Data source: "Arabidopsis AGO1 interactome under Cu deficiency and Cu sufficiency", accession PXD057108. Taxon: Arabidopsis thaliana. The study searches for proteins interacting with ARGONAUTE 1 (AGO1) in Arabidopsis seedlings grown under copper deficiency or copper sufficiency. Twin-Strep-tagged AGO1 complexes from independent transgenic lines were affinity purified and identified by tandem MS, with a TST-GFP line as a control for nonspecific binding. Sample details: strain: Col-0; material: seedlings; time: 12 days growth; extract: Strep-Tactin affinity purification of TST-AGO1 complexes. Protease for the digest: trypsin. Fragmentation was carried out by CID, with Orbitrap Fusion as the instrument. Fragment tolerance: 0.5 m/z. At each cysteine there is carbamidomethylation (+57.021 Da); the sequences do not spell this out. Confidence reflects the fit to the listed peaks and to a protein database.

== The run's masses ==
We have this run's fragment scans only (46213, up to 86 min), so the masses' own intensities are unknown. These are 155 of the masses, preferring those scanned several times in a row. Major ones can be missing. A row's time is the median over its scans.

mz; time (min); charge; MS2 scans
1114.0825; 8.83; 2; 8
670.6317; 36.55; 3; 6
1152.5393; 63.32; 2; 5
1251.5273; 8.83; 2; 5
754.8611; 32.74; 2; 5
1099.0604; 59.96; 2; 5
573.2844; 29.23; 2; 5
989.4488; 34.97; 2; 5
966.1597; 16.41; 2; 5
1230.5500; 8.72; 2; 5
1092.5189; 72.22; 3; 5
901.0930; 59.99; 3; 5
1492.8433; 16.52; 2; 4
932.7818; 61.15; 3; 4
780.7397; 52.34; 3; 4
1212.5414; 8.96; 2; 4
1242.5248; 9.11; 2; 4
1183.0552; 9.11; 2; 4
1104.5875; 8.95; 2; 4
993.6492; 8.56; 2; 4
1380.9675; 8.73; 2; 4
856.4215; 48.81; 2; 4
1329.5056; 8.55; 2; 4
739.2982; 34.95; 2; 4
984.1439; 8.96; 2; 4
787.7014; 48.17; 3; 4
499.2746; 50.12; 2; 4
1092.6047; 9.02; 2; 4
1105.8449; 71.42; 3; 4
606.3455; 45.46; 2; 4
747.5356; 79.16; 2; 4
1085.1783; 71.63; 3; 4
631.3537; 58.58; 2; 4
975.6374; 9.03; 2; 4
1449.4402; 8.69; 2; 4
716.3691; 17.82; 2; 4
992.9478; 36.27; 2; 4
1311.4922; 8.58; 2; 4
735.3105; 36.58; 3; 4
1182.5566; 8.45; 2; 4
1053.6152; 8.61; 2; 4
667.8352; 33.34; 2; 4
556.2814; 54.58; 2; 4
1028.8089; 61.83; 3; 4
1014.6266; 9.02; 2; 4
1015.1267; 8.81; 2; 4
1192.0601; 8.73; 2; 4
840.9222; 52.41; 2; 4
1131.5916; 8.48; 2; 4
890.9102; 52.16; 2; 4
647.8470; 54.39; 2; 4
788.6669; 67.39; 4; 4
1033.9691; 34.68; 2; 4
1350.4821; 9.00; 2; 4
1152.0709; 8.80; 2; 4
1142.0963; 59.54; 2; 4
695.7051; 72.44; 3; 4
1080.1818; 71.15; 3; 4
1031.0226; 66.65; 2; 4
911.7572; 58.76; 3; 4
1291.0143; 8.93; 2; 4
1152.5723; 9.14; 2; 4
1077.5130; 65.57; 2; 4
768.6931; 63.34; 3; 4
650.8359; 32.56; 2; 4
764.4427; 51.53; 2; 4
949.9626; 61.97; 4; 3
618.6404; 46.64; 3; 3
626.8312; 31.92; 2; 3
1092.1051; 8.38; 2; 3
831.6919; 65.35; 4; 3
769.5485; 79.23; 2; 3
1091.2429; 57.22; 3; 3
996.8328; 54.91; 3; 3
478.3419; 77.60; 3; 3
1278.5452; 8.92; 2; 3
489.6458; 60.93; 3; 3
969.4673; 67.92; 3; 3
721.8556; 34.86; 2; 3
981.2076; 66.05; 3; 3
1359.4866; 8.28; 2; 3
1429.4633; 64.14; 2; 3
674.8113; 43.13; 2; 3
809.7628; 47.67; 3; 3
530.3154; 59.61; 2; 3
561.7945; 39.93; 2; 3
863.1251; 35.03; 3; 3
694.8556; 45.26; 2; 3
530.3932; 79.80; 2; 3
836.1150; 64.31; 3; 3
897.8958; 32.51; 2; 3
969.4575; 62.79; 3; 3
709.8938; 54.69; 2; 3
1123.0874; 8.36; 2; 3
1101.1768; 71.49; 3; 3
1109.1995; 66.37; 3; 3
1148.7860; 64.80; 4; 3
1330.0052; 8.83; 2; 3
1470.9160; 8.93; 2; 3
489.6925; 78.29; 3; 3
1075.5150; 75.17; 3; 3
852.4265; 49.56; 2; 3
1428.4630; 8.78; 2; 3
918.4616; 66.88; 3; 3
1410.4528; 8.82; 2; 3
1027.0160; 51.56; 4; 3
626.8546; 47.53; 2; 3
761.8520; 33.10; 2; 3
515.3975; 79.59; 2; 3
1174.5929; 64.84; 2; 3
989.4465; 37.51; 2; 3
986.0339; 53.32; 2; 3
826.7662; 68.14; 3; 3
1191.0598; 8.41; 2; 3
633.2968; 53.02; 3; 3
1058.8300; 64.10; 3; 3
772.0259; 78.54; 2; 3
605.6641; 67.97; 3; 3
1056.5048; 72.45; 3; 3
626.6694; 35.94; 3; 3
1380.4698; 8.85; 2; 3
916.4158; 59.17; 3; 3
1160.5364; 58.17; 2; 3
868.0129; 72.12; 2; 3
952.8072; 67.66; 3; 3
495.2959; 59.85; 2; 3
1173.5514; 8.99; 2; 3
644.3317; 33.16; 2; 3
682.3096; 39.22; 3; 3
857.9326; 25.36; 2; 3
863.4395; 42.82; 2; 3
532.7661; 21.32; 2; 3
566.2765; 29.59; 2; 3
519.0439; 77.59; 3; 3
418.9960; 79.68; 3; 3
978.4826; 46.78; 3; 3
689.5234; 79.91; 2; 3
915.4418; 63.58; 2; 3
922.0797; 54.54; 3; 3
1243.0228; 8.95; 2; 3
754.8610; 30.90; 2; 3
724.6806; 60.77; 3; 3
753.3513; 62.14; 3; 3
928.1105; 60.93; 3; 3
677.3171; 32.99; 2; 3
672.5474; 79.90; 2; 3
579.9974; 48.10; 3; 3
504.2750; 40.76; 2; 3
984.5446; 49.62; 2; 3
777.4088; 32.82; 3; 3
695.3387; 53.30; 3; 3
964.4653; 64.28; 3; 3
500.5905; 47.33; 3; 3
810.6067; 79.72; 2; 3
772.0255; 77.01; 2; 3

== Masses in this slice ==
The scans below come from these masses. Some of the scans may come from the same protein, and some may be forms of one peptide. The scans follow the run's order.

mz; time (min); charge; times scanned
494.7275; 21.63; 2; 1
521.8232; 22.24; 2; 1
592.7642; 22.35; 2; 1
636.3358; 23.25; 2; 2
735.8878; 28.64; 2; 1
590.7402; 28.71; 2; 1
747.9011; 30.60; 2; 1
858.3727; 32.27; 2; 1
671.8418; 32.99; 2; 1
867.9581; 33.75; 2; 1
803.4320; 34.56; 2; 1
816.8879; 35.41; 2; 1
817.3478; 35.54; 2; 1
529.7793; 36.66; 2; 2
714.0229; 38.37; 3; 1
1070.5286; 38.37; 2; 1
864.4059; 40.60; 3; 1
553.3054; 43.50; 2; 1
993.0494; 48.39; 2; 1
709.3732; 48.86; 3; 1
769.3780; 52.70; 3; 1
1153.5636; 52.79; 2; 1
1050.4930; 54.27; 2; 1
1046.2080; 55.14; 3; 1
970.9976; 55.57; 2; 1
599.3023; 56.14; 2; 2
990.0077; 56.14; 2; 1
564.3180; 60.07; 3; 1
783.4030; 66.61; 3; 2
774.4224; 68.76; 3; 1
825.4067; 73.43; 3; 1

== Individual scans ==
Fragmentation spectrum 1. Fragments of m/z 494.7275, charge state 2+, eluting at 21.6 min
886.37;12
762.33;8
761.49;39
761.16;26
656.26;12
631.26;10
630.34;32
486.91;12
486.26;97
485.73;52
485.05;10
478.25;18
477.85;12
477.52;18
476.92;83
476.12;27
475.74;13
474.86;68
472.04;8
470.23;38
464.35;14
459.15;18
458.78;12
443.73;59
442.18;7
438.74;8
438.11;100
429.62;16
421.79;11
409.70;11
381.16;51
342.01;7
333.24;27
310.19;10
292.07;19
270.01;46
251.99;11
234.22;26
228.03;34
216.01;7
ID: LNMCHGTR - 99%
Source protein: Plastidial pyruvate kinase 1, chloroplastic (PKP1, Q9LIK0)
Peak identities:
886.37;12 <none>
762.33;8 <y6 13C>
761.49;39 <y6>
761.16;26 <none>
656.26;12 <b5>
631.26;10 <y5 13C>
630.34;32 <y5>
486.91;12 <none>
486.26;97 <none>
485.73;52 <precursor-H2O++>
485.05;10 <none>
478.25;18 <none>
477.85;12 <none>
477.52;18 <none>
476.92;83 <none>
476.12;27 <none>
475.74;13 <none>
474.86;68 <none>
472.04;8 <none>
470.23;38 <y4>
464.35;14 <none>
459.15;18 <none>
458.78;12 <none>
443.73;59 <none>
442.18;7 <none>
438.74;8 <none>
438.11;100 <y7++>
429.62;16 <none>
421.79;11 <none>
409.70;11 <none>
381.16;51 <y6++>
342.01;7 <b3-NH3>
333.24;27 <y3>
310.19;10 <none>
292.07;19 <none>
270.01;46 <none>
251.99;11 <none>
234.22;26 <none>
228.03;34 <b2>
216.01;7 <none>

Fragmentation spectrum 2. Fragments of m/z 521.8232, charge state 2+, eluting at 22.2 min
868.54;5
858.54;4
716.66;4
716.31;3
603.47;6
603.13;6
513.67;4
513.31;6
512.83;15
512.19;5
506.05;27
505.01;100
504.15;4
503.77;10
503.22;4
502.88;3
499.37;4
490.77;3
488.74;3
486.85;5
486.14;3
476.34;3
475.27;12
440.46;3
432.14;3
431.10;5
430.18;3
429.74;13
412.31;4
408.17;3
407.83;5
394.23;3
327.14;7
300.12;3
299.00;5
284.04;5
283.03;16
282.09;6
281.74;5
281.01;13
ID: ALAALKGKDR - 99%
Source protein: Magnesium-chelatase subunit ChlI-1, chloroplastic (CHLI1, P16127)
Peak identities:
868.54;5 <b9>
858.54;4 <y8>
716.66;4 <none>
716.31;3 <none>
603.47;6 <y5>
603.13;6 <none>
513.67;4 <none>
513.31;6 <none>
512.83;15 <precursor-H2O++>
512.19;5 <none>
506.05;27 <none>
505.01;100 <none>
504.15;4 <none>
503.77;10 <none>
503.22;4 <none>
502.88;3 <none>
499.37;4 <none>
490.77;3 <none>
488.74;3 <none>
486.85;5 <none>
486.14;3 <none>
476.34;3 <y4 13C>
475.27;12 <y4>
440.46;3 <none>
432.14;3 <none>
431.10;5 <none>
430.18;3 <none>
429.74;13 <y8++>
412.31;4 <a5>
408.17;3 <none>
407.83;5 <none>
394.23;3 <y7++>
327.14;7 <b4>
300.12;3 <none>
299.00;5 <none>
284.04;5 <none>
283.03;16 <none>
282.09;6 <none>
281.74;5 <none>
281.01;13 <none>

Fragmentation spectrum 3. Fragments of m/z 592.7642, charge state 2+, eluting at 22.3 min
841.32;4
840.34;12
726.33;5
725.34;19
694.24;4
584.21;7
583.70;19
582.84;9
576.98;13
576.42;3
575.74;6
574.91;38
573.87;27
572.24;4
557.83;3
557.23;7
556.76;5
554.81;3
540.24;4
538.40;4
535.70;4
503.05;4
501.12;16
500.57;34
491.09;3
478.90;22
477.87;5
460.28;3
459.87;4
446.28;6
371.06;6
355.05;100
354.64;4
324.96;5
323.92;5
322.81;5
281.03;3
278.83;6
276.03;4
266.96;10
ID: ALCDPHCSPK - 99%
Source protein: Probable beta-1,3-galactosyltransferase 12 (B3GALT12, Q66GS2)
Peak identities:
841.32;4 <y7 13C>
840.34;12 <y7>
726.33;5 <y6 13C>
725.34;19 <y6>
694.24;4 <b6>
584.21;7 <none>
583.70;19 <precursor-H2O++>
582.84;9 <none>
576.98;13 <none>
576.42;3 <none>
575.74;6 <none>
574.91;38 <none>
573.87;27 <none>
572.24;4 <none>
557.83;3 <none>
557.23;7 <b5>
556.76;5 <none>
554.81;3 <none>
540.24;4 <none>
538.40;4 <none>
535.70;4 <none>
503.05;4 <none>
501.12;16 <none>
500.57;34 <y8++>
491.09;3 <y4>
478.90;22 <none>
477.87;5 <none>
460.28;3 <b4>
459.87;4 <none>
446.28;6 <none>
371.06;6 <none>
355.05;100 <none>
354.64;4 <none>
324.96;5 <none>
323.92;5 <none>
322.81;5 <none>
281.03;3 <none>
278.83;6 <none>
276.03;4 <none>
266.96;10 <none>

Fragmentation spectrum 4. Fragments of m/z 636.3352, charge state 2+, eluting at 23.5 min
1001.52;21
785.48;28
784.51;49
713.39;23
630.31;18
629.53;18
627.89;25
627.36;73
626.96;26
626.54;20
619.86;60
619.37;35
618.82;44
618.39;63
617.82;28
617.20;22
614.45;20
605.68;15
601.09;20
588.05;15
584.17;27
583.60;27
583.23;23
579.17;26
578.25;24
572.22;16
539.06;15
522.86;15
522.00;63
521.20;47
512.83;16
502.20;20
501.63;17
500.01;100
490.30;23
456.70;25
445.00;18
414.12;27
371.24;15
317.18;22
ID: TEEKAEAVAAPR - 99%
Source protein: Calnexin homolog 2 (At5g07340, Q38798)
Peak identities:
1001.52;21 <none>
785.48;28 <y8 13C>
784.51;49 <y8>
713.39;23 <y7>
630.31;18 <none>
629.53;18 <none>
627.89;25 <none>
627.36;73 <precursor-H2O++>
626.96;26 <none>
626.54;20 <none>
619.86;60 <none>
619.37;35 <none>
618.82;44 <none>
618.39;63 <none>
617.82;28 <none>
617.20;22 <none>
614.45;20 <none>
605.68;15 <none>
601.09;20 <none>
588.05;15 <none>
584.17;27 <y6>
583.60;27 <none>
583.23;23 <none>
579.17;26 <none>
578.25;24 <none>
572.22;16 <none>
539.06;15 <none>
522.86;15 <none>
522.00;63 <none>
521.20;47 <y10++>
512.83;16 <none>
502.20;20 <none>
501.63;17 <none>
500.01;100 <none>
490.30;23 <none>
456.70;25 <none>
445.00;18 <none>
414.12;27 <y4>
371.24;15 <none>
317.18;22 <none>

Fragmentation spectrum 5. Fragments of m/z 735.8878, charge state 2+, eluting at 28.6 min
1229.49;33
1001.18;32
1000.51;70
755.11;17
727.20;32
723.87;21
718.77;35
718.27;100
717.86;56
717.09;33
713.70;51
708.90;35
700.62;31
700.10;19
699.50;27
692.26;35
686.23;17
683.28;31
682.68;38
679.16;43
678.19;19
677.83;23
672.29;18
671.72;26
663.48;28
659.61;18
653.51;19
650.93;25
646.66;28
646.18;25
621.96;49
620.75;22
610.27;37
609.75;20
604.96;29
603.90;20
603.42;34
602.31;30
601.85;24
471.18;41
ID: KLGGDGGNNGVVVER - 90%
Source protein: Probable beta-1,3-galactosyltransferase 12 (B3GALT12, Q66GS2)
Peak identities:
1229.49;33 <y13>
1001.18;32 <none>
1000.51;70 <y10>
755.11;17 <none>
727.20;32 <precursor-H2O++>
723.87;21 <none>
718.77;35 <none>
718.27;100 <none>
717.86;56 <none>
717.09;33 <none>
713.70;51 <none>
708.90;35 <none>
700.62;31 <none>
700.10;19 <none>
699.50;27 <b8>
692.26;35 <none>
686.23;17 <none>
683.28;31 <none>
682.68;38 <none>
679.16;43 <none>
678.19;19 <none>
677.83;23 <none>
672.29;18 <none>
671.72;26 <y14++>
663.48;28 <none>
659.61;18 <none>
653.51;19 <none>
650.93;25 <none>
646.66;28 <none>
646.18;25 <none>
621.96;49 <none>
620.75;22 <none>
610.27;37 <none>
609.75;20 <none>
604.96;29 <none>
603.90;20 <none>
603.42;34 <none>
602.31;30 <none>
601.85;24 <none>
471.18;41 <b5>

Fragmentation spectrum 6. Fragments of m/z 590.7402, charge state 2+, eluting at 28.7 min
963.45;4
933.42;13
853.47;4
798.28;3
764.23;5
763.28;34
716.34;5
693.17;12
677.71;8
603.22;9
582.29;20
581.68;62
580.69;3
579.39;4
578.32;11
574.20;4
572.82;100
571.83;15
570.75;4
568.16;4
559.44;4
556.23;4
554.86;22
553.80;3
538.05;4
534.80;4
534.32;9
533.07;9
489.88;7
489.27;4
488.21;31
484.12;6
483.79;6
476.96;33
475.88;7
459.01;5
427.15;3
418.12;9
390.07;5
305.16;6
ID: CSGLCDPESR - 99%
Source protein: Probable beta-1,3-galactosyltransferase 12 (B3GALT12, Q66GS2)
Peak identities:
963.45;4 <none>
933.42;13 <y8>
853.47;4 <none>
798.28;3 <none>
764.23;5 <y6 13C>
763.28;34 <y6>
716.34;5 <none>
693.17;12 <b6>
677.71;8 <none>
603.22;9 <y5>
582.29;20 <none>
581.68;62 <precursor-H2O++>
580.69;3 <none>
579.39;4 <b5 13C>
578.32;11 <b5>
574.20;4 <none>
572.82;100 <none>
571.83;15 <none>
570.75;4 <none>
568.16;4 <none>
559.44;4 <none>
556.23;4 <none>
554.86;22 <none>
553.80;3 <none>
538.05;4 <none>
534.80;4 <none>
534.32;9 <none>
533.07;9 <none>
489.88;7 <none>
489.27;4 <y4 13C>
488.21;31 <y4>
484.12;6 <none>
483.79;6 <none>
476.96;33 <none>
475.88;7 <none>
459.01;5 <none>
427.15;3 <none>
418.12;9 <b4>
390.07;5 <a4>
305.16;6 <b3>

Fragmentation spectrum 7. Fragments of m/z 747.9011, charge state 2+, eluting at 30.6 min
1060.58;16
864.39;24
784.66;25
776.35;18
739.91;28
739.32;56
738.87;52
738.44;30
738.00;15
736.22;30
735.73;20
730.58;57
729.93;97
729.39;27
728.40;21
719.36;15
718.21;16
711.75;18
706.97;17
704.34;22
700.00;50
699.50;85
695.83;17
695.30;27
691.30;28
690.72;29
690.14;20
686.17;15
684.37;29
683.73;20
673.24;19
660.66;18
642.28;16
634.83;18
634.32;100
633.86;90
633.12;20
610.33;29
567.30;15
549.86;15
ID: VKSTSKDAQDLFR - 90%
Source protein: Dolichyl-diphosphooligosaccharide--protein glycosyltransferase subunit DAD1 (DAD1, Q39080)
Peak identities:
1060.58;16 <b10>
864.39;24 <y7>
784.66;25 <none>
776.35;18 <none>
739.91;28 <none>
739.32;56 <precursor-H2O++>
738.87;52 <none>
738.44;30 <none>
738.00;15 <none>
736.22;30 <none>
735.73;20 <none>
730.58;57 <none>
729.93;97 <none>
729.39;27 <b7-NH3>
728.40;21 <b7-H2O>
719.36;15 <none>
718.21;16 <none>
711.75;18 <none>
706.97;17 <none>
704.34;22 <none>
700.00;50 <none>
699.50;85 <none>
695.83;17 <none>
695.30;27 <none>
691.30;28 <none>
690.72;29 <none>
690.14;20 <none>
686.17;15 <none>
684.37;29 <none>
683.73;20 <none>
673.24;19 <none>
660.66;18 <none>
642.28;16 <none>
634.83;18 <none>
634.32;100 <y11++>
633.86;90 <none>
633.12;20 <none>
610.33;29 <none>
567.30;15 <none>
549.86;15 <none>

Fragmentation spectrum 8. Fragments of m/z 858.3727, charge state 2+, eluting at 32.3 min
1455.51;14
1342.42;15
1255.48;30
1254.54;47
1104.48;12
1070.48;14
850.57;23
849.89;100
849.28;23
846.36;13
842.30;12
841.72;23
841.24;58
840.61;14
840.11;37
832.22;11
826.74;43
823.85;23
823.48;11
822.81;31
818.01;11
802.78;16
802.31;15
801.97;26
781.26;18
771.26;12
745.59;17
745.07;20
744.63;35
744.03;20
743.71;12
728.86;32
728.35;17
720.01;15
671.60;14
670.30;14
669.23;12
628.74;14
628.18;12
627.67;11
ID: IFNSPSSSDSEDSSTR - 90%
Source protein: Gb|AAF19572.1 (Q9FF64)
Peak identities:
1455.51;14 <y14>
1342.42;15 <none>
1255.48;30 <y12 13C>
1254.54;47 <y12>
1104.48;12 <none>
1070.48;14 <y10>
850.57;23 <none>
849.89;100 <none>
849.28;23 <precursor-H2O++>
846.36;13 <none>
842.30;12 <none>
841.72;23 <none>
841.24;58 <none>
840.61;14 <none>
840.11;37 <none>
832.22;11 <none>
826.74;43 <none>
823.85;23 <none>
823.48;11 <none>
822.81;31 <none>
818.01;11 <none>
802.78;16 <none>
802.31;15 <none>
801.97;26 <y15++>
781.26;18 <y7>
771.26;12 <none>
745.59;17 <none>
745.07;20 <none>
744.63;35 <none>
744.03;20 <none>
743.71;12 <none>
728.86;32 <none>
728.35;17 <y14++>
720.01;15 <none>
671.60;14 <y13++>
670.30;14 <none>
669.23;12 <none>
628.74;14 <none>
628.18;12 <none>
627.67;11 <y12++>

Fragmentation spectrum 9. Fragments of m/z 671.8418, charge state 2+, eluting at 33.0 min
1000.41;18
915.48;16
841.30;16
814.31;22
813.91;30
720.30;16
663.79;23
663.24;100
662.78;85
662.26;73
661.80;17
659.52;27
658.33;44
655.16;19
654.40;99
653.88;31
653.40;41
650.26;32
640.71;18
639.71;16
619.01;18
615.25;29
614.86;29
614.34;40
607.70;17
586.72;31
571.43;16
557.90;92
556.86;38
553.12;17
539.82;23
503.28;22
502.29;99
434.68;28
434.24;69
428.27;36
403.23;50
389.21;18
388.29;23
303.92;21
ID: LGGDGGNNGVVVER - 99%
Source protein: Probable beta-1,3-galactosyltransferase 12 (B3GALT12, Q66GS2)
Peak identities:
1000.41;18 <y10>
915.48;16 <none>
841.30;16 <b10>
814.31;22 <none>
813.91;30 <none>
720.30;16 <none>
663.79;23 <none>
663.24;100 <precursor-H2O++>
662.78;85 <none>
662.26;73 <none>
661.80;17 <none>
659.52;27 <none>
658.33;44 <y6>
655.16;19 <none>
654.40;99 <none>
653.88;31 <none>
653.40;41 <none>
650.26;32 <none>
640.71;18 <none>
639.71;16 <none>
619.01;18 <none>
615.25;29 <none>
614.86;29 <none>
614.34;40 <none>
607.70;17 <none>
586.72;31 <y12++>
571.43;16 <b7>
557.90;92 <none>
556.86;38 <none>
553.12;17 <b7-H2O>
539.82;23 <none>
503.28;22 <y4 13C>
502.29;99 <y4>
434.68;28 <none>
434.24;69 <none>
428.27;36 <none>
403.23;50 <y3>
389.21;18 <none>
388.29;23 <none>
303.92;21 <y2>

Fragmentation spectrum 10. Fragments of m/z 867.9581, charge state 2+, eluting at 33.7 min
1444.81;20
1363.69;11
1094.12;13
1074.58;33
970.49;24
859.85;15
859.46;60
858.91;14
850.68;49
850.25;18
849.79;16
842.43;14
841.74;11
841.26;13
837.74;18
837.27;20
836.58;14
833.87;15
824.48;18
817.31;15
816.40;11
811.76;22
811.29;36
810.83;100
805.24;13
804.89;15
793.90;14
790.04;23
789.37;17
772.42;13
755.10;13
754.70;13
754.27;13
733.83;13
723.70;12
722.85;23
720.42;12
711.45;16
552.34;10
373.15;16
ID: YIGVFGKPENEKPEK - 55%; alternatively LAANKNTEGMQVFRR - 15%
Source protein: SOUL heme-binding family protein (SOUL-1, F4IRX7), if the peptide is right
Peak identities, taking the likeliest candidate:
1444.81;20 <none>
1363.69;11 <none>
1094.12;13 <none>
1074.58;33 <none>
970.49;24 <y8>
859.85;15 <none>
859.46;60 <none>
858.91;14 <precursor-H2O++>
850.68;49 <none>
850.25;18 <none>
849.79;16 <none>
842.43;14 <none>
841.74;11 <none>
841.26;13 <none>
837.74;18 <none>
837.27;20 <none>
836.58;14 <none>
833.87;15 <none>
824.48;18 <none>
817.31;15 <none>
816.40;11 <none>
811.76;22 <none>
811.29;36 <none>
810.83;100 <none>
805.24;13 <none>
804.89;15 <none>
793.90;14 <none>
790.04;23 <none>
789.37;17 <none>
772.42;13 <none>
755.10;13 <none>
754.70;13 <none>
754.27;13 <none>
733.83;13 <none>
723.70;12 <none>
722.85;23 <none>
720.42;12 <none>
711.45;16 <none>
552.34;10 <a5>
373.15;16 <y3>

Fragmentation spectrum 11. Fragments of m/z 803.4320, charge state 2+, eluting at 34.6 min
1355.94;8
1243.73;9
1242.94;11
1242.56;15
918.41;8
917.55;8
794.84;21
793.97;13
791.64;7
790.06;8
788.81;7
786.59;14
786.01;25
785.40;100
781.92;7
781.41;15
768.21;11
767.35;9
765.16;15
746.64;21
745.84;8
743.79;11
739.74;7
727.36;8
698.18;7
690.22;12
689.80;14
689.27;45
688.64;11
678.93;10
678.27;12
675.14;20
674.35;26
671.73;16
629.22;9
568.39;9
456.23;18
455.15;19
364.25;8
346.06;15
ID: HILPLDPSKDSGQAK - 90%
Source protein: SWIB complex BAF60b domain-containing protein (At4g22360, Q93YR5)
Peak identities:
1355.94;8 <none>
1243.73;9 <none>
1242.94;11 <none>
1242.56;15 <y12>
918.41;8 <none>
917.55;8 <y9>
794.84;21 <none>
793.97;13 <none>
791.64;7 <none>
790.06;8 <none>
788.81;7 <none>
786.59;14 <none>
786.01;25 <none>
785.40;100 <none>
781.92;7 <none>
781.41;15 <none>
768.21;11 <none>
767.35;9 <none>
765.16;15 <none>
746.64;21 <none>
745.84;8 <none>
743.79;11 <none>
739.74;7 <none>
727.36;8 <none>
698.18;7 <none>
690.22;12 <none>
689.80;14 <none>
689.27;45 <b6>
688.64;11 <none>
678.93;10 <none>
678.27;12 <y13++>
675.14;20 <none>
674.35;26 <none>
671.73;16 <none>
629.22;9 <none>
568.39;9 <none>
456.23;18 <none>
455.15;19 <none>
364.25;8 <b3>
346.06;15 <y3>

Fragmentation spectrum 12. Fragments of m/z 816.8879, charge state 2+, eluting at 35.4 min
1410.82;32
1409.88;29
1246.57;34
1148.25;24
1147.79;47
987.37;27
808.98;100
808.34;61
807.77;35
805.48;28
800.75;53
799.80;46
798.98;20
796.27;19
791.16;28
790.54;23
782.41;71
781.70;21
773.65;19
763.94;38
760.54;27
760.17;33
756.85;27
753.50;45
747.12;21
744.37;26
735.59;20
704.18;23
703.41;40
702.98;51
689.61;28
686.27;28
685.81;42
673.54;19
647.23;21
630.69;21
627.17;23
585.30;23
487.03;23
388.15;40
ID: FDSNPKDFRDTYK - 90%
Source protein: Magnesium-chelatase subunit ChlI-1, chloroplastic (CHLI1, P16127)
Peak identities:
1410.82;32 <none>
1409.88;29 <none>
1246.57;34 <none>
1148.25;24 <none>
1147.79;47 <none>
987.37;27 <none>
808.98;100 <none>
808.34;61 <precursor-H2O++>
807.77;35 <none>
805.48;28 <none>
800.75;53 <none>
799.80;46 <none>
798.98;20 <none>
796.27;19 <none>
791.16;28 <none>
790.54;23 <none>
782.41;71 <none>
781.70;21 <none>
773.65;19 <none>
763.94;38 <none>
760.54;27 <none>
760.17;33 <none>
756.85;27 <none>
753.50;45 <none>
747.12;21 <none>
744.37;26 <none>
735.59;20 <none>
704.18;23 <none>
703.41;40 <none>
702.98;51 <none>
689.61;28 <none>
686.27;28 <none>
685.81;42 <y11++>
673.54;19 <none>
647.23;21 <none>
630.69;21 <none>
627.17;23 <none>
585.30;23 <y9++>
487.03;23 <none>
388.15;40 <none>

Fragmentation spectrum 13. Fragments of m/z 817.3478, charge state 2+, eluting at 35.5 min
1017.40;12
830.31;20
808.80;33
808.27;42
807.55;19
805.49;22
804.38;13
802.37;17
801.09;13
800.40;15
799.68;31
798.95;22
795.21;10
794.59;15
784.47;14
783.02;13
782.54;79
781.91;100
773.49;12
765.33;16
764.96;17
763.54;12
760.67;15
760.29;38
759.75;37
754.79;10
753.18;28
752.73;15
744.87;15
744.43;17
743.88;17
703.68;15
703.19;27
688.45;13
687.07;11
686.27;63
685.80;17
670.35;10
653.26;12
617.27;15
ID: LSMDACMHAAQNER - 90%
Source protein: Root phototropism protein 3 (RPT3, Q9FMF5)
Peak identities:
1017.40;12 <b9>
830.31;20 <none>
808.80;33 <none>
808.27;42 <precursor-H2O++>
807.55;19 <none>
805.49;22 <none>
804.38;13 <none>
802.37;17 <none>
801.09;13 <none>
800.40;15 <none>
799.68;31 <none>
798.95;22 <none>
795.21;10 <none>
794.59;15 <none>
784.47;14 <none>
783.02;13 <none>
782.54;79 <none>
781.91;100 <none>
773.49;12 <none>
765.33;16 <none>
764.96;17 <none>
763.54;12 <none>
760.67;15 <none>
760.29;38 <none>
759.75;37 <none>
754.79;10 <none>
753.18;28 <none>
752.73;15 <none>
744.87;15 <none>
744.43;17 <none>
743.88;17 <none>
703.68;15 <none>
703.19;27 <none>
688.45;13 <y6>
687.07;11 <none>
686.27;63 <none>
685.80;17 <none>
670.35;10 <y6-H2O>
653.26;12 <none>
617.27;15 <y5>

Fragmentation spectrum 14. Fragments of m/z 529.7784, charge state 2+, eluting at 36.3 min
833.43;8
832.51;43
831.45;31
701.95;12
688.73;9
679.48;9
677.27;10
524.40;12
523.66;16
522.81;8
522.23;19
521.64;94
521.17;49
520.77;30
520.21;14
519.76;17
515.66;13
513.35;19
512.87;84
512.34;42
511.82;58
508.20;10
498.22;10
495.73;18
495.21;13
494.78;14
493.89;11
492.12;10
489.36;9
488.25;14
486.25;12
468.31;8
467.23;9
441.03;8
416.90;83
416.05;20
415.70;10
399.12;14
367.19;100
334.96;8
ID: unidentified

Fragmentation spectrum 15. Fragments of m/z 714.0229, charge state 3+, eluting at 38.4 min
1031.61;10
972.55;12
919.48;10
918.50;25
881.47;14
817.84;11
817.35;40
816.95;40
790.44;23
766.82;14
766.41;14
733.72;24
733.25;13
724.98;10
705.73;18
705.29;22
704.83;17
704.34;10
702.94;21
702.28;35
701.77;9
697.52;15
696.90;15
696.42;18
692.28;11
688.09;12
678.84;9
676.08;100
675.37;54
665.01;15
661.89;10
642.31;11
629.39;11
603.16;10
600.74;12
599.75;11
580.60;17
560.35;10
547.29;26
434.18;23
ID: DTYKTEQDKLQDQISTAR - 99%
Source protein: Magnesium-chelatase subunit ChlI-1, chloroplastic (CHLI1, P16127)
Peak identities:
1031.61;10 <y9>
972.55;12 <none>
919.48;10 <y8 13C>
918.50;25 <y8>
881.47;14 <none>
817.84;11 <none>
817.35;40 <y14++>
816.95;40 <none>
790.44;23 <y7>
766.82;14 <none>
766.41;14 <y13++>
733.72;24 <none>
733.25;13 <b12++>
724.98;10 <none>
705.73;18 <none>
705.29;22 <none>
704.83;17 <none>
704.34;10 <none>
702.94;21 <none>
702.28;35 <y12++>
701.77;9 <none>
697.52;15 <none>
696.90;15 <none>
696.42;18 <none>
692.28;11 <none>
688.09;12 <none>
678.84;9 <none>
676.08;100 <b11++>
675.37;54 <y6>
665.01;15 <none>
661.89;10 <none>
642.31;11 <y16+++>
629.39;11 <none>
603.16;10 <none>
600.74;12 <none>
599.75;11 <none>
580.60;17 <y10++>
560.35;10 <none>
547.29;26 <y5>
434.18;23 <y4>

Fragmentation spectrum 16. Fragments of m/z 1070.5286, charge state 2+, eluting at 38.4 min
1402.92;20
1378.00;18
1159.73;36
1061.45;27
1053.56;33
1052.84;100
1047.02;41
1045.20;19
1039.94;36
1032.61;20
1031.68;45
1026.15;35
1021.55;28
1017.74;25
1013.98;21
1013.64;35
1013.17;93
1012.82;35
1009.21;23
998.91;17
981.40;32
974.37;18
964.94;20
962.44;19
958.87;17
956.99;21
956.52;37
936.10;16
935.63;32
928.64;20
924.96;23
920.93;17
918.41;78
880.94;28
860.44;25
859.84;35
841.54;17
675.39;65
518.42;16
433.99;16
Same neutral mass as scan 15, in a different charge state and at about the same time. The peaks in common include scan 15's y6, y8 and y9.
ID: DTYKTEQDKLQDQISTAR - 99%
Source protein: Magnesium-chelatase subunit ChlI-1, chloroplastic (CHLI1, P16127)
Peak identities:
1402.92;20 <y12>
1378.00;18 <none>
1159.73;36 <y10>
1061.45;27 <precursor-H2O++>
1053.56;33 <none>
1052.84;100 <none>
1047.02;41 <none>
1045.20;19 <none>
1039.94;36 <none>
1032.61;20 <y9 13C>
1031.68;45 <y9>
1026.15;35 <none>
1021.55;28 <none>
1017.74;25 <none>
1013.98;21 <none>
1013.64;35 <none>
1013.17;93 <y17++>
1012.82;35 <none>
1009.21;23 <none>
998.91;17 <none>
981.40;32 <b8>
974.37;18 <none>
964.94;20 <none>
962.44;19 <y16++>
958.87;17 <none>
956.99;21 <none>
956.52;37 <none>
936.10;16 <none>
935.63;32 <none>
928.64;20 <none>
924.96;23 <none>
920.93;17 <none>
918.41;78 <y8>
880.94;28 <y15++>
860.44;25 <none>
859.84;35 <none>
841.54;17 <none>
675.39;65 <y6>
518.42;16 <none>
433.99;16 <none>

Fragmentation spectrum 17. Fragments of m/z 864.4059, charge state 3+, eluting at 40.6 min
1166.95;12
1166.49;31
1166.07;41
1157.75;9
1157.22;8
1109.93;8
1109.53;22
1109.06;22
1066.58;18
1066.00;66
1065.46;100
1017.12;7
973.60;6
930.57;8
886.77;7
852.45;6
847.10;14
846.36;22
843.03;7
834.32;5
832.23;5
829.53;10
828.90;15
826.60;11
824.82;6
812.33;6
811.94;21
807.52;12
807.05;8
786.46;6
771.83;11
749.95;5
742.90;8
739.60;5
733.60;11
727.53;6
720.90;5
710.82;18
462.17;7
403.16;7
Compared with scan 8, the neutral mass is about 875.47 Da heavier. Moved by the same mass, divided by the ion's charge: that scan's y12++ to 1065.46 (y20++ here), y13++ to 1109.06 (y21++ here), y14++ to 1166.07 (y22++ here).
ID: IFNSPSSSDSEDSSTRAPPPPYPR - 90%
Source protein: Gb|AAF19572.1 (Q9FF64)
Peak identities:
1166.95;12 <none>
1166.49;31 <none>
1166.07;41 <y22++>
1157.75;9 <none>
1157.22;8 <y22-H2O++>
1109.93;8 <none>
1109.53;22 <none>
1109.06;22 <y21++>
1066.58;18 <none>
1066.00;66 <none>
1065.46;100 <y20++>
1017.12;7 <y19++>
973.60;6 <none>
930.57;8 <none>
886.77;7 <none>
852.45;6 <none>
847.10;14 <none>
846.36;22 <none>
843.03;7 <none>
834.32;5 <none>
832.23;5 <none>
829.53;10 <none>
828.90;15 <y15++>
826.60;11 <none>
824.82;6 <none>
812.33;6 <none>
811.94;21 <none>
807.52;12 <none>
807.05;8 <none>
786.46;6 <none>
771.83;11 <none>
749.95;5 <none>
742.90;8 <none>
739.60;5 <none>
733.60;11 <none>
727.53;6 <none>
720.90;5 <none>
710.82;18 <y20+++>
462.17;7 <b4>
403.16;7 <none>

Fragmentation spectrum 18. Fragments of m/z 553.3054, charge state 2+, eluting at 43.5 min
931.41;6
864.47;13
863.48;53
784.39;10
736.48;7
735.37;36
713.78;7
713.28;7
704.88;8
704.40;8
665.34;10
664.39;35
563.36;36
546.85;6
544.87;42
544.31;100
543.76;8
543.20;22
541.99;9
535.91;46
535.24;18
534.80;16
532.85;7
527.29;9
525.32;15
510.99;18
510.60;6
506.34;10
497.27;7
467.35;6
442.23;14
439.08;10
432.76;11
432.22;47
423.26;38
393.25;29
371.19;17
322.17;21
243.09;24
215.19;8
ID: LEQATGLAFR - 99%
Source protein: Probable beta-1,3-galactosyltransferase 12 (B3GALT12, Q66GS2)
Peak identities:
931.41;6 <b9>
864.47;13 <y8 13C>
863.48;53 <y8>
784.39;10 <b8>
736.48;7 <y7 13C>
735.37;36 <y7>
713.78;7 <none>
713.28;7 <b7>
704.88;8 <none>
704.40;8 <none>
665.34;10 <y6 13C>
664.39;35 <y6>
563.36;36 <y5>
546.85;6 <none>
544.87;42 <none>
544.31;100 <precursor-H2O++>
543.76;8 <none>
543.20;22 <b5>
541.99;9 <none>
535.91;46 <none>
535.24;18 <none>
534.80;16 <none>
532.85;7 <none>
527.29;9 <none>
525.32;15 <b5-H2O>
510.99;18 <none>
510.60;6 <none>
506.34;10 <y4>
497.27;7 <none>
467.35;6 <none>
442.23;14 <b4>
439.08;10 <none>
432.76;11 <none>
432.22;47 <y8++>
423.26;38 <none>
393.25;29 <y3>
371.19;17 <b3>
322.17;21 <y2>
243.09;24 <b2>
215.19;8 <a2>

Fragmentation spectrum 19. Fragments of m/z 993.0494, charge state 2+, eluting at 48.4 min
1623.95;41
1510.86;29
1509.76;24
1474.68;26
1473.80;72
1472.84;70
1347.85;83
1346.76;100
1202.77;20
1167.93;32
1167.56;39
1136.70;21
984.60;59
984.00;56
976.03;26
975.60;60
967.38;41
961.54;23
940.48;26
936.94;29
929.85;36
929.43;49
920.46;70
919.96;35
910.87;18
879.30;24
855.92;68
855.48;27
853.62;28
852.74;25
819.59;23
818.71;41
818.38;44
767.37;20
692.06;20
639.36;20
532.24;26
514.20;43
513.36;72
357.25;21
ID: LRKDPLESIDSGVLVSEK - 90%
Source protein: Magnesium-chelatase subunit ChlI-1, chloroplastic (CHLI1, P16127)
Peak identities:
1623.95;41 <none>
1510.86;29 <none>
1509.76;24 <none>
1474.68;26 <none>
1473.80;72 <y14 13C>
1472.84;70 <y14>
1347.85;83 <none>
1346.76;100 <none>
1202.77;20 <none>
1167.93;32 <none>
1167.56;39 <b10>
1136.70;21 <none>
984.60;59 <none>
984.00;56 <precursor-H2O++>
976.03;26 <none>
975.60;60 <none>
967.38;41 <none>
961.54;23 <none>
940.48;26 <none>
936.94;29 <y17++>
929.85;36 <none>
929.43;49 <none>
920.46;70 <none>
919.96;35 <b17++>
910.87;18 <none>
879.30;24 <none>
855.92;68 <none>
855.48;27 <b16++>
853.62;28 <none>
852.74;25 <b7>
819.59;23 <none>
818.71;41 <none>
818.38;44 <y8>
767.37;20 <none>
692.06;20 <none>
639.36;20 <none>
532.24;26 <none>
514.20;43 <none>
513.36;72 <b4>
357.25;21 <none>

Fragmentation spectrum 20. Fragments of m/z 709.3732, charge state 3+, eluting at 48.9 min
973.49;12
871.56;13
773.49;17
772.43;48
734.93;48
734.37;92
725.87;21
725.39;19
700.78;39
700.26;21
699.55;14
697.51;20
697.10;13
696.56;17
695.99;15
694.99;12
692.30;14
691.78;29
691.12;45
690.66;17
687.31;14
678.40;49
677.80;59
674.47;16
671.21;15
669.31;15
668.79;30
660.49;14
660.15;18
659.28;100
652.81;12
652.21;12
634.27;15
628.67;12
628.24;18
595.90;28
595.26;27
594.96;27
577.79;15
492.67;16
ID: GKDRVTPDDVATVIPNCLR - 90%
Source protein: Magnesium-chelatase subunit ChlI-1, chloroplastic (CHLI1, P16127)
Peak identities:
973.49;12 <none>
871.56;13 <y7>
773.49;17 <y6 13C>
772.43;48 <y6>
734.93;48 <none>
734.37;92 <b14++>
725.87;21 <none>
725.39;19 <none>
700.78;39 <none>
700.26;21 <none>
699.55;14 <none>
697.51;20 <none>
697.10;13 <none>
696.56;17 <none>
695.99;15 <none>
694.99;12 <none>
692.30;14 <none>
691.78;29 <none>
691.12;45 <none>
690.66;17 <none>
687.31;14 <none>
678.40;49 <none>
677.80;59 <b13++>
674.47;16 <none>
671.21;15 <none>
669.31;15 <none>
668.79;30 <none>
660.49;14 <none>
660.15;18 <y5 13C>
659.28;100 <y5>
652.81;12 <none>
652.21;12 <none>
634.27;15 <none>
628.67;12 <none>
628.24;18 <b12++>
595.90;28 <none>
595.26;27 <none>
594.96;27 <none>
577.79;15 <b11++>
492.67;16 <b9++>

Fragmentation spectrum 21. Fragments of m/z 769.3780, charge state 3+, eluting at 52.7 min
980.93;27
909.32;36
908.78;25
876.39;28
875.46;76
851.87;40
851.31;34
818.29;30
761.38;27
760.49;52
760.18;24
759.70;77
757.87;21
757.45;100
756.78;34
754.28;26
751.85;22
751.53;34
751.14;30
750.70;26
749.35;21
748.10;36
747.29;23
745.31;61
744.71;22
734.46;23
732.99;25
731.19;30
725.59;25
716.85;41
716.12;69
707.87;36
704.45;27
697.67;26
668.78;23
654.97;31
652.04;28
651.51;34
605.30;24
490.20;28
ID: VAQHYGLFTTALEGGGVDGSGNR - 90%
Source protein: Gb|AAF19572.1 (Q9FF64)
Peak identities:
980.93;27 <b20++>
909.32;36 <b18++>
908.78;25 <none>
876.39;28 <y10 13C>
875.46;76 <y10>
851.87;40 <b17++>
851.31;34 <none>
818.29;30 <y9>
761.38;27 <none>
760.49;52 <none>
760.18;24 <none>
759.70;77 <none>
757.87;21 <none>
757.45;100 <none>
756.78;34 <none>
754.28;26 <none>
751.85;22 <none>
751.53;34 <none>
751.14;30 <none>
750.70;26 <none>
749.35;21 <none>
748.10;36 <none>
747.29;23 <none>
745.31;61 <b14++>
744.71;22 <none>
734.46;23 <none>
732.99;25 <none>
731.19;30 <none>
725.59;25 <none>
716.85;41 <b13++>
716.12;69 <none>
707.87;36 <none>
704.45;27 <y7>
697.67;26 <none>
668.78;23 <none>
654.97;31 <none>
652.04;28 <b12++>
651.51;34 <none>
605.30;24 <y6>
490.20;28 <y5>

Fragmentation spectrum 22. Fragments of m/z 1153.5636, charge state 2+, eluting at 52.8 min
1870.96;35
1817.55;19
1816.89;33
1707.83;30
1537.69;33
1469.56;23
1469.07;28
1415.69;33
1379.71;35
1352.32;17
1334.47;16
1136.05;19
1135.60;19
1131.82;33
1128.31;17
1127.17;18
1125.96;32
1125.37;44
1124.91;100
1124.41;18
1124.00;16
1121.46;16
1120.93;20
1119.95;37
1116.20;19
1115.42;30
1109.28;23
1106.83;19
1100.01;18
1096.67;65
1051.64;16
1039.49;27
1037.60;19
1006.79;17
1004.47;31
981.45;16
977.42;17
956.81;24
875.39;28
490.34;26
ID: VAQHYGLFTTALEGGGVDGSGNR - 90%
Source protein: Gb|AAF19572.1 (Q9FF64)
Peak identities:
1870.96;35 <y19>
1817.55;19 <none>
1816.89;33 <b18>
1707.83;30 <y18>
1537.69;33 <y16>
1469.56;23 <none>
1469.07;28 <none>
1415.69;33 <none>
1379.71;35 <none>
1352.32;17 <none>
1334.47;16 <none>
1136.05;19 <none>
1135.60;19 <none>
1131.82;33 <none>
1128.31;17 <none>
1127.17;18 <none>
1125.96;32 <none>
1125.37;44 <none>
1124.91;100 <none>
1124.41;18 <none>
1124.00;16 <none>
1121.46;16 <none>
1120.93;20 <none>
1119.95;37 <none>
1116.20;19 <none>
1115.42;30 <none>
1109.28;23 <none>
1106.83;19 <none>
1100.01;18 <none>
1096.67;65 <none>
1051.64;16 <none>
1039.49;27 <none>
1037.60;19 <none>
1006.79;17 <none>
1004.47;31 <y11>
981.45;16 <none>
977.42;17 <none>
956.81;24 <none>
875.39;28 <y10>
490.34;26 <y5>

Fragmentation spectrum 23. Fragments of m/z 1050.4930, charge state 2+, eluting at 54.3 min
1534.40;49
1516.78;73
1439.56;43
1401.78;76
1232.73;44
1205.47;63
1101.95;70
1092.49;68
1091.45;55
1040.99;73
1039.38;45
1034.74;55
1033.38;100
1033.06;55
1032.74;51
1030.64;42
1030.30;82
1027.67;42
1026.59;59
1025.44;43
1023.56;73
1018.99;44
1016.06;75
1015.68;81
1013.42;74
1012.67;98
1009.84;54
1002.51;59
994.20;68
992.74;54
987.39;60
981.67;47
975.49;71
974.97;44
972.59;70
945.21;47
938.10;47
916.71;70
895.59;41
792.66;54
ID: LNNLEDPVNPMAIQCDEK - 90%
Source protein: SWIB complex BAF60b domain-containing protein (At4g22360, Q93YR5)
Peak identities:
1534.40;49 <none>
1516.78;73 <y13>
1439.56;43 <none>
1401.78;76 <y12>
1232.73;44 <none>
1205.47;63 <y10>
1101.95;70 <none>
1092.49;68 <none>
1091.45;55 <y9>
1040.99;73 <none>
1039.38;45 <none>
1034.74;55 <none>
1033.38;100 <none>
1033.06;55 <none>
1032.74;51 <none>
1030.64;42 <none>
1030.30;82 <none>
1027.67;42 <none>
1026.59;59 <none>
1025.44;43 <none>
1023.56;73 <none>
1018.99;44 <none>
1016.06;75 <none>
1015.68;81 <none>
1013.42;74 <none>
1012.67;98 <none>
1009.84;54 <none>
1002.51;59 <none>
994.20;68 <y17++ or y8>
992.74;54 <none>
987.39;60 <none>
981.67;47 <none>
975.49;71 <none>
974.97;44 <none>
972.59;70 <none>
945.21;47 <none>
938.10;47 <none>
916.71;70 <none>
895.59;41 <b8>
792.66;54 <none>

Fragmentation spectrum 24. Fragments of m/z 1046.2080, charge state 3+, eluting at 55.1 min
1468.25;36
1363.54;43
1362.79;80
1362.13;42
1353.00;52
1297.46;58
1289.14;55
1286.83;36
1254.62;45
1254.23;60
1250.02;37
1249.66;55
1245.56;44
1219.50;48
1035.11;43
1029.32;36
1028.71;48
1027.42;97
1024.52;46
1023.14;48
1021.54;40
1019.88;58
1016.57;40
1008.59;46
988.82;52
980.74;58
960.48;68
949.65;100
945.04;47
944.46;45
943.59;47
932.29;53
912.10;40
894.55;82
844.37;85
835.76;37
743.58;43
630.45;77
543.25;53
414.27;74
ID: TEVETKTETTEPISSTAISSTVTLSEPLGK - 90%
Source protein: SWIB complex BAF60b domain-containing protein (At4g22360, Q93YR5)
Peak identities:
1468.25;36 <none>
1363.54;43 <none>
1362.79;80 <none>
1362.13;42 <b26++>
1353.00;52 <none>
1297.46;58 <none>
1289.14;55 <y25++>
1286.83;36 <none>
1254.62;45 <none>
1254.23;60 <b24++>
1250.02;37 <none>
1249.66;55 <b11>
1245.56;44 <none>
1219.50;48 <none>
1035.11;43 <none>
1029.32;36 <none>
1028.71;48 <none>
1027.42;97 <none>
1024.52;46 <none>
1023.14;48 <none>
1021.54;40 <none>
1019.88;58 <none>
1016.57;40 <none>
1008.59;46 <none>
988.82;52 <none>
980.74;58 <none>
960.48;68 <none>
949.65;100 <none>
945.04;47 <none>
944.46;45 <none>
943.59;47 <y9>
932.29;53 <none>
912.10;40 <none>
894.55;82 <none>
844.37;85 <y8>
835.76;37 <none>
743.58;43 <y7>
630.45;77 <y6>
543.25;53 <y5>
414.27;74 <y4>

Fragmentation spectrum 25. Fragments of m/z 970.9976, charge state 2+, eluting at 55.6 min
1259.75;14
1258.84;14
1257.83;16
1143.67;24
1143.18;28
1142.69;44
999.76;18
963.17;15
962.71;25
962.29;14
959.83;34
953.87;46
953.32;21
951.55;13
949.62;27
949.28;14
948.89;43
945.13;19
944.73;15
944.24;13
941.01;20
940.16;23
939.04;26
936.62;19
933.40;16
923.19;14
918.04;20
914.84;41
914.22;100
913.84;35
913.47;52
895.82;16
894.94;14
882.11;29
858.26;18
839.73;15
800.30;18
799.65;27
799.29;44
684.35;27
ID: DRVTPDDVATVIPNCLR - 60%
Source protein: Magnesium-chelatase subunit ChlI-1, chloroplastic (CHLI1, P16127), if the peptide is right
Peak identities:
1259.75;14 <none>
1258.84;14 <y11 13C>
1257.83;16 <y11>
1143.67;24 <none>
1143.18;28 <none>
1142.69;44 <y10>
999.76;18 <none>
963.17;15 <none>
962.71;25 <none>
962.29;14 <precursor-H2O++>
959.83;34 <none>
953.87;46 <none>
953.32;21 <none>
951.55;13 <b9-H2O>
949.62;27 <none>
949.28;14 <none>
948.89;43 <none>
945.13;19 <none>
944.73;15 <none>
944.24;13 <none>
941.01;20 <none>
940.16;23 <none>
939.04;26 <none>
936.62;19 <none>
933.40;16 <none>
923.19;14 <none>
918.04;20 <none>
914.84;41 <none>
914.22;100 <none>
913.84;35 <none>
913.47;52 <y16++>
895.82;16 <none>
894.94;14 <none>
882.11;29 <none>
858.26;18 <none>
839.73;15 <none>
800.30;18 <none>
799.65;27 <none>
799.29;44 <b7>
684.35;27 <b6>

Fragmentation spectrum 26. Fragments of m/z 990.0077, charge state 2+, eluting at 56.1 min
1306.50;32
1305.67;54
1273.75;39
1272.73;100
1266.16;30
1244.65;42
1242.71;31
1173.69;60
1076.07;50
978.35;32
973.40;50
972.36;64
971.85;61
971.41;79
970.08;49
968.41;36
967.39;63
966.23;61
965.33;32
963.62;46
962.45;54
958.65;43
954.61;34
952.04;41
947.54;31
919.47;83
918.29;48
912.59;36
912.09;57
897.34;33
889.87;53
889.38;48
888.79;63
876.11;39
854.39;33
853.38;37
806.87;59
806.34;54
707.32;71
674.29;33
ID: SARPVYPFAAIVGQDEMK - 90%
Source protein: Magnesium-chelatase subunit ChlI-1, chloroplastic (CHLI1, P16127) (or a close relative)
Peak identities:
1306.50;32 <y12 13C>
1305.67;54 <y12>
1273.75;39 <b12 13C>
1272.73;100 <b12>
1266.16;30 <none>
1244.65;42 <none>
1242.71;31 <none>
1173.69;60 <b11>
1076.07;50 <none>
978.35;32 <none>
973.40;50 <none>
972.36;64 <none>
971.85;61 <none>
971.41;79 <none>
970.08;49 <none>
968.41;36 <none>
967.39;63 <none>
966.23;61 <none>
965.33;32 <none>
963.62;46 <none>
962.45;54 <none>
958.65;43 <none>
954.61;34 <none>
952.04;41 <none>
947.54;31 <none>
919.47;83 <y8>
918.29;48 <none>
912.59;36 <none>
912.09;57 <none>
897.34;33 <none>
889.87;53 <none>
889.38;48 <none>
888.79;63 <none>
876.11;39 <none>
854.39;33 <none>
853.38;37 <none>
806.87;59 <none>
806.34;54 <y7>
707.32;71 <y6>
674.29;33 <b6>

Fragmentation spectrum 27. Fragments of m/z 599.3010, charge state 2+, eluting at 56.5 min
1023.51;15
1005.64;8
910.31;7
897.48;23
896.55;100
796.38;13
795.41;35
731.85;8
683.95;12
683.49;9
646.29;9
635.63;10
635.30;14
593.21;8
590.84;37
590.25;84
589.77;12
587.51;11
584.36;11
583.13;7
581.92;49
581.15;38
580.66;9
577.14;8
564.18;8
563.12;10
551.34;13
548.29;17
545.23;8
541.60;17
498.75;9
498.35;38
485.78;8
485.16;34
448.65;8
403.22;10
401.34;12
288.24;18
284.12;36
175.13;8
ID: DSVTCSFLLR - 99%
Source protein: Root phototropism protein 3 (RPT3, Q9FMF5)
Peak identities:
1023.51;15 <b9>
1005.64;8 <b9-H2O>
910.31;7 <b8>
897.48;23 <y7 13C>
896.55;100 <y7>
796.38;13 <y6 13C>
795.41;35 <y6>
731.85;8 <none>
683.95;12 <none>
683.49;9 <none>
646.29;9 <none>
635.63;10 <none>
635.30;14 <y5>
593.21;8 <none>
590.84;37 <none>
590.25;84 <precursor-H2O++>
589.77;12 <none>
587.51;11 <none>
584.36;11 <none>
583.13;7 <none>
581.92;49 <none>
581.15;38 <none>
580.66;9 <none>
577.14;8 <none>
564.18;8 <none>
563.12;10 <b5>
551.34;13 <none>
548.29;17 <y4>
545.23;8 <b5-H2O>
541.60;17 <none>
498.75;9 <none>
498.35;38 <y8++>
485.78;8 <none>
485.16;34 <none>
448.65;8 <none>
403.22;10 <b4>
401.34;12 <y3>
288.24;18 <y2>
284.12;36 <b3-H2O>
175.13;8 <none>

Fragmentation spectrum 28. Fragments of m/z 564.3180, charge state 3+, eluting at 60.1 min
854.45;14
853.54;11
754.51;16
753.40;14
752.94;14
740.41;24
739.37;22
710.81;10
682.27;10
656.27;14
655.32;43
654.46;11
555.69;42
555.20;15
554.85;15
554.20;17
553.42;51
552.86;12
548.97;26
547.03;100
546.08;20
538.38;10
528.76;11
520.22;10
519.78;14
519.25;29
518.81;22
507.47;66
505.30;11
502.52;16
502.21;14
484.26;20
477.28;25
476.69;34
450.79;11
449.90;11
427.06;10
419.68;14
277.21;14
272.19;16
ID: VSPELEVVVGEPALPR - 99%
Source protein: SWIB complex BAF60b domain-containing protein (At4g22360, Q93YR5)
Peak identities:
854.45;14 <none>
853.54;11 <b8>
754.51;16 <b7>
753.40;14 <none>
752.94;14 <y14++>
740.41;24 <none>
739.37;22 <y7>
710.81;10 <none>
682.27;10 <y6>
656.27;14 <b6 13C>
655.32;43 <b6>
654.46;11 <none>
555.69;42 <none>
555.20;15 <none>
554.85;15 <none>
554.20;17 <none>
553.42;51 <y5>
552.86;12 <none>
548.97;26 <none>
547.03;100 <none>
546.08;20 <none>
538.38;10 <none>
528.76;11 <none>
520.22;10 <none>
519.78;14 <none>
519.25;29 <y10++>
518.81;22 <none>
507.47;66 <none>
505.30;11 <b10++>
502.52;16 <none>
502.21;14 <none>
484.26;20 <none>
477.28;25 <none>
476.69;34 <b9++>
450.79;11 <none>
449.90;11 <none>
427.06;10 <none>
419.68;14 <y8++>
277.21;14 <y5++>
272.19;16 <y2>

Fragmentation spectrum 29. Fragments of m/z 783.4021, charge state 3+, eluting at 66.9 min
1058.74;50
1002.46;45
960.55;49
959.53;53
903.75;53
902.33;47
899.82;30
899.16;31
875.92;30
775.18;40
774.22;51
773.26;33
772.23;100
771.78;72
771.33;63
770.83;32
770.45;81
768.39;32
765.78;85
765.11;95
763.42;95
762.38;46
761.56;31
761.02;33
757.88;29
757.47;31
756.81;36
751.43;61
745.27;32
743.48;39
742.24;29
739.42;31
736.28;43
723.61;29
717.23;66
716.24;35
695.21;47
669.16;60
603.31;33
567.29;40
ID: RLGCFNGDRLSLLQQNEATR - 45%; alternatively VQLAETYLSQAALGDANADAIGR as its M+1 isotope - 20%
Source protein: Putative F-box protein At3g10430 (At3g10430, Q9CAE7), if the peptide is right
Peak identities, taking the likeliest candidate:
1058.74;50 <none>
1002.46;45 <none>
960.55;49 <none>
959.53;53 <y8>
903.75;53 <none>
902.33;47 <none>
899.82;30 <none>
899.16;31 <none>
875.92;30 <none>
775.18;40 <none>
774.22;51 <none>
773.26;33 <none>
772.23;100 <none>
771.78;72 <none>
771.33;63 <none>
770.83;32 <none>
770.45;81 <none>
768.39;32 <none>
765.78;85 <none>
765.11;95 <none>
763.42;95 <none>
762.38;46 <none>
761.56;31 <none>
761.02;33 <none>
757.88;29 <none>
757.47;31 <none>
756.81;36 <none>
751.43;61 <none>
745.27;32 <none>
743.48;39 <none>
742.24;29 <none>
739.42;31 <none>
736.28;43 <none>
723.61;29 <none>
717.23;66 <none>
716.24;35 <none>
695.21;47 <none>
669.16;60 <none>
603.31;33 <none>
567.29;40 <none>

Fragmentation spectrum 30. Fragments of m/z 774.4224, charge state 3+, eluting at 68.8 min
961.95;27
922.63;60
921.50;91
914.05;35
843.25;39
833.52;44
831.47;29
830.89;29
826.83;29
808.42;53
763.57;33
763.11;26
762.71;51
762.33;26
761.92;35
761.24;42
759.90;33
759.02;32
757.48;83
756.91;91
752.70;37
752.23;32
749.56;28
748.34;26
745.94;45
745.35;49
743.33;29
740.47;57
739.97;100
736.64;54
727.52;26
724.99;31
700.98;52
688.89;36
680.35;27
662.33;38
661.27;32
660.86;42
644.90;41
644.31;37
ID: IYGQTVGIIGNNGILFNESALK - 90%
Source protein: Methylcrotonoyl-CoA carboxylase beta chain, mitochondrial (MCCB, Q9LDD8)
Peak identities:
961.95;27 <none>
922.63;60 <y8 13C>
921.50;91 <y8>
914.05;35 <none>
843.25;39 <none>
833.52;44 <none>
831.47;29 <none>
830.89;29 <b16++ or y16++>
826.83;29 <none>
808.42;53 <y7>
763.57;33 <none>
763.11;26 <none>
762.71;51 <none>
762.33;26 <none>
761.92;35 <none>
761.24;42 <none>
759.90;33 <none>
759.02;32 <none>
757.48;83 <b15++>
756.91;91 <none>
752.70;37 <none>
752.23;32 <none>
749.56;28 <none>
748.34;26 <none>
745.94;45 <none>
745.35;49 <y14++>
743.33;29 <none>
740.47;57 <none>
739.97;100 <none>
736.64;54 <none>
727.52;26 <none>
724.99;31 <none>
700.98;52 <b14++>
688.89;36 <y13++>
680.35;27 <none>
662.33;38 <b6>
661.27;32 <y6>
660.86;42 <none>
644.90;41 <none>
644.31;37 <none>

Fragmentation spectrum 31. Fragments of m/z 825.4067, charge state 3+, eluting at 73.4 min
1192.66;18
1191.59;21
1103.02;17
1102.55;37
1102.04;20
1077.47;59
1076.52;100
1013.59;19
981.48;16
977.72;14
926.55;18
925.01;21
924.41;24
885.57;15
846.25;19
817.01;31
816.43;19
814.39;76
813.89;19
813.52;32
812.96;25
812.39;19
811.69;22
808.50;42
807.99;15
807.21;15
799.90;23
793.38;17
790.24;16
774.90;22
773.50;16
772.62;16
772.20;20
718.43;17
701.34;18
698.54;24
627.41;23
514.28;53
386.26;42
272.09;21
ID: [+42.0106]-AAMSDKEAMVDPFLVEALQNPR - 99%
Source protein: Gb|AAF19572.1 (Q9FF64)
Peak identities:
1192.66;18 <b11 13C>
1191.59;21 <b11>
1103.02;17 <none>
1102.55;37 <none>
1102.04;20 <b20++>
1077.47;59 <b10 13C>
1076.52;100 <b10>
1013.59;19 <none>
981.48;16 <none>
977.72;14 <none>
926.55;18 <y8>
925.01;21 <none>
924.41;24 <b17++>
885.57;15 <none>
846.25;19 <none>
817.01;31 <none>
816.43;19 <none>
814.39;76 <none>
813.89;19 <none>
813.52;32 <none>
812.96;25 <none>
812.39;19 <none>
811.69;22 <none>
808.50;42 <none>
807.99;15 <none>
807.21;15 <none>
799.90;23 <none>
793.38;17 <none>
790.24;16 <none>
774.90;22 <b14++>
773.50;16 <none>
772.62;16 <none>
772.20;20 <none>
718.43;17 <b13++>
701.34;18 <none>
698.54;24 <y6>
627.41;23 <y5>
514.28;53 <y4>
386.26;42 <y3>
272.09;21 <y2>

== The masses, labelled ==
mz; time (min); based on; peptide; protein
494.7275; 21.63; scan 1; LNMCHGTR; PKP1
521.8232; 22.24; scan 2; ALAALKGKDR; CHLI1
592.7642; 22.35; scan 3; ALCDPHCSPK; B3GALT12
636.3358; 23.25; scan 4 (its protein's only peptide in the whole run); TEEKAEAVAAPR; At5g07340 (rests on one peptide)
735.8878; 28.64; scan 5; KLGGDGGNNGVVVER; B3GALT12
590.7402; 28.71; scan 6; CSGLCDPESR; B3GALT12
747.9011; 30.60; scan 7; VKSTSKDAQDLFR; DAD1
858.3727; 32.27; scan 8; IFNSPSSSDSEDSSTR; Gb|AAF19572.1 (Q9FF64)
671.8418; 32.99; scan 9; LGGDGGNNGVVVER; B3GALT12
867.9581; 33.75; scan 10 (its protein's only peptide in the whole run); YIGVFGKPENEKPEK (uncertain); SOUL-1, if the peptide is right (rests on one peptide)
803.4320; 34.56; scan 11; HILPLDPSKDSGQAK; SWIB complex BAF60b domain-containing protein (Q93YR5)
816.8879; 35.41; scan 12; FDSNPKDFRDTYK; CHLI1
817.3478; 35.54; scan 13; LSMDACMHAAQNER; RPT3
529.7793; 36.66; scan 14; unassigned; -
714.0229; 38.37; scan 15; DTYKTEQDKLQDQISTAR; CHLI1
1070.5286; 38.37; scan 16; DTYKTEQDKLQDQISTAR; CHLI1
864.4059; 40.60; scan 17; IFNSPSSSDSEDSSTRAPPPPYPR; Gb|AAF19572.1 (Q9FF64)
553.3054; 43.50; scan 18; LEQATGLAFR; B3GALT12
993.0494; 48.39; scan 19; LRKDPLESIDSGVLVSEK; CHLI1
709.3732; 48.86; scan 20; GKDRVTPDDVATVIPNCLR; CHLI1
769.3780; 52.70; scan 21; VAQHYGLFTTALEGGGVDGSGNR; Gb|AAF19572.1 (Q9FF64)
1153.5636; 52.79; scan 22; VAQHYGLFTTALEGGGVDGSGNR; Gb|AAF19572.1 (Q9FF64)
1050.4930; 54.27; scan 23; LNNLEDPVNPMAIQCDEK; SWIB complex BAF60b domain-containing protein (Q93YR5)
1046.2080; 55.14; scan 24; TEVETKTETTEPISSTAISSTVTLSEPLGK; SWIB complex BAF60b domain-containing protein (Q93YR5)
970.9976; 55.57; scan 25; DRVTPDDVATVIPNCLR (uncertain); CHLI1, if the peptide is right
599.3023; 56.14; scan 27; DSVTCSFLLR; RPT3
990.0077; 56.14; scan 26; SARPVYPFAAIVGQDEMK; CHLI1 (or a close relative)
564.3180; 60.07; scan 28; VSPELEVVVGEPALPR; SWIB complex BAF60b domain-containing protein (Q93YR5)
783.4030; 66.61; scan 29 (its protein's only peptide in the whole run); RLGCFNGDRLSLLQQNEATR (only a guess); At3g10430, if the peptide is right (rests on one peptide)
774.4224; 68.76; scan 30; IYGQTVGIIGNNGILFNESALK; MCCB
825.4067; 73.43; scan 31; [+42.0106]-AAMSDKEAMVDPFLVEALQNPR; Gb|AAF19572.1 (Q9FF64)

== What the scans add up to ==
- Scans 2, 12, 15, 16, 19, 20 and 26: 6 peptides of Magnesium-chelatase subunit ChlI-1, chloroplastic (CHLI1, P16127). These scans cover residues 83-100, 308-334, 374-398 and 401-418 of its 424 residues. 1 of the peptides could also come from a close relative. Scan 25 may belong here too.
- Scans 3, 5, 6, 9 and 18: 5 peptides of Probable beta-1,3-galactosyltransferase 12 (B3GALT12, Q66GS2). These scans cover residues 93-107, 144-153, 320-329 and 339-348 of its 371 residues.
- Scans 8, 17, 21, 22 and 31: 4 peptides of Gb|AAF19572.1 (Q9FF64). These scans cover residues 2-23, 64-86 and 162-185 of its 343 residues.
- Scans 11, 23, 24 and 28: 4 peptides of SWIB complex BAF60b domain-containing protein (At4g22360, Q93YR5). These scans cover residues 203-218, 270-284, 288-317 and 341-358 of its 385 residues.
- Scans 13 and 27: 2 peptides of Root phototropism protein 3 (RPT3, Q9FMF5). These scans cover residues 389-398 and 576-589 of its 746 residues.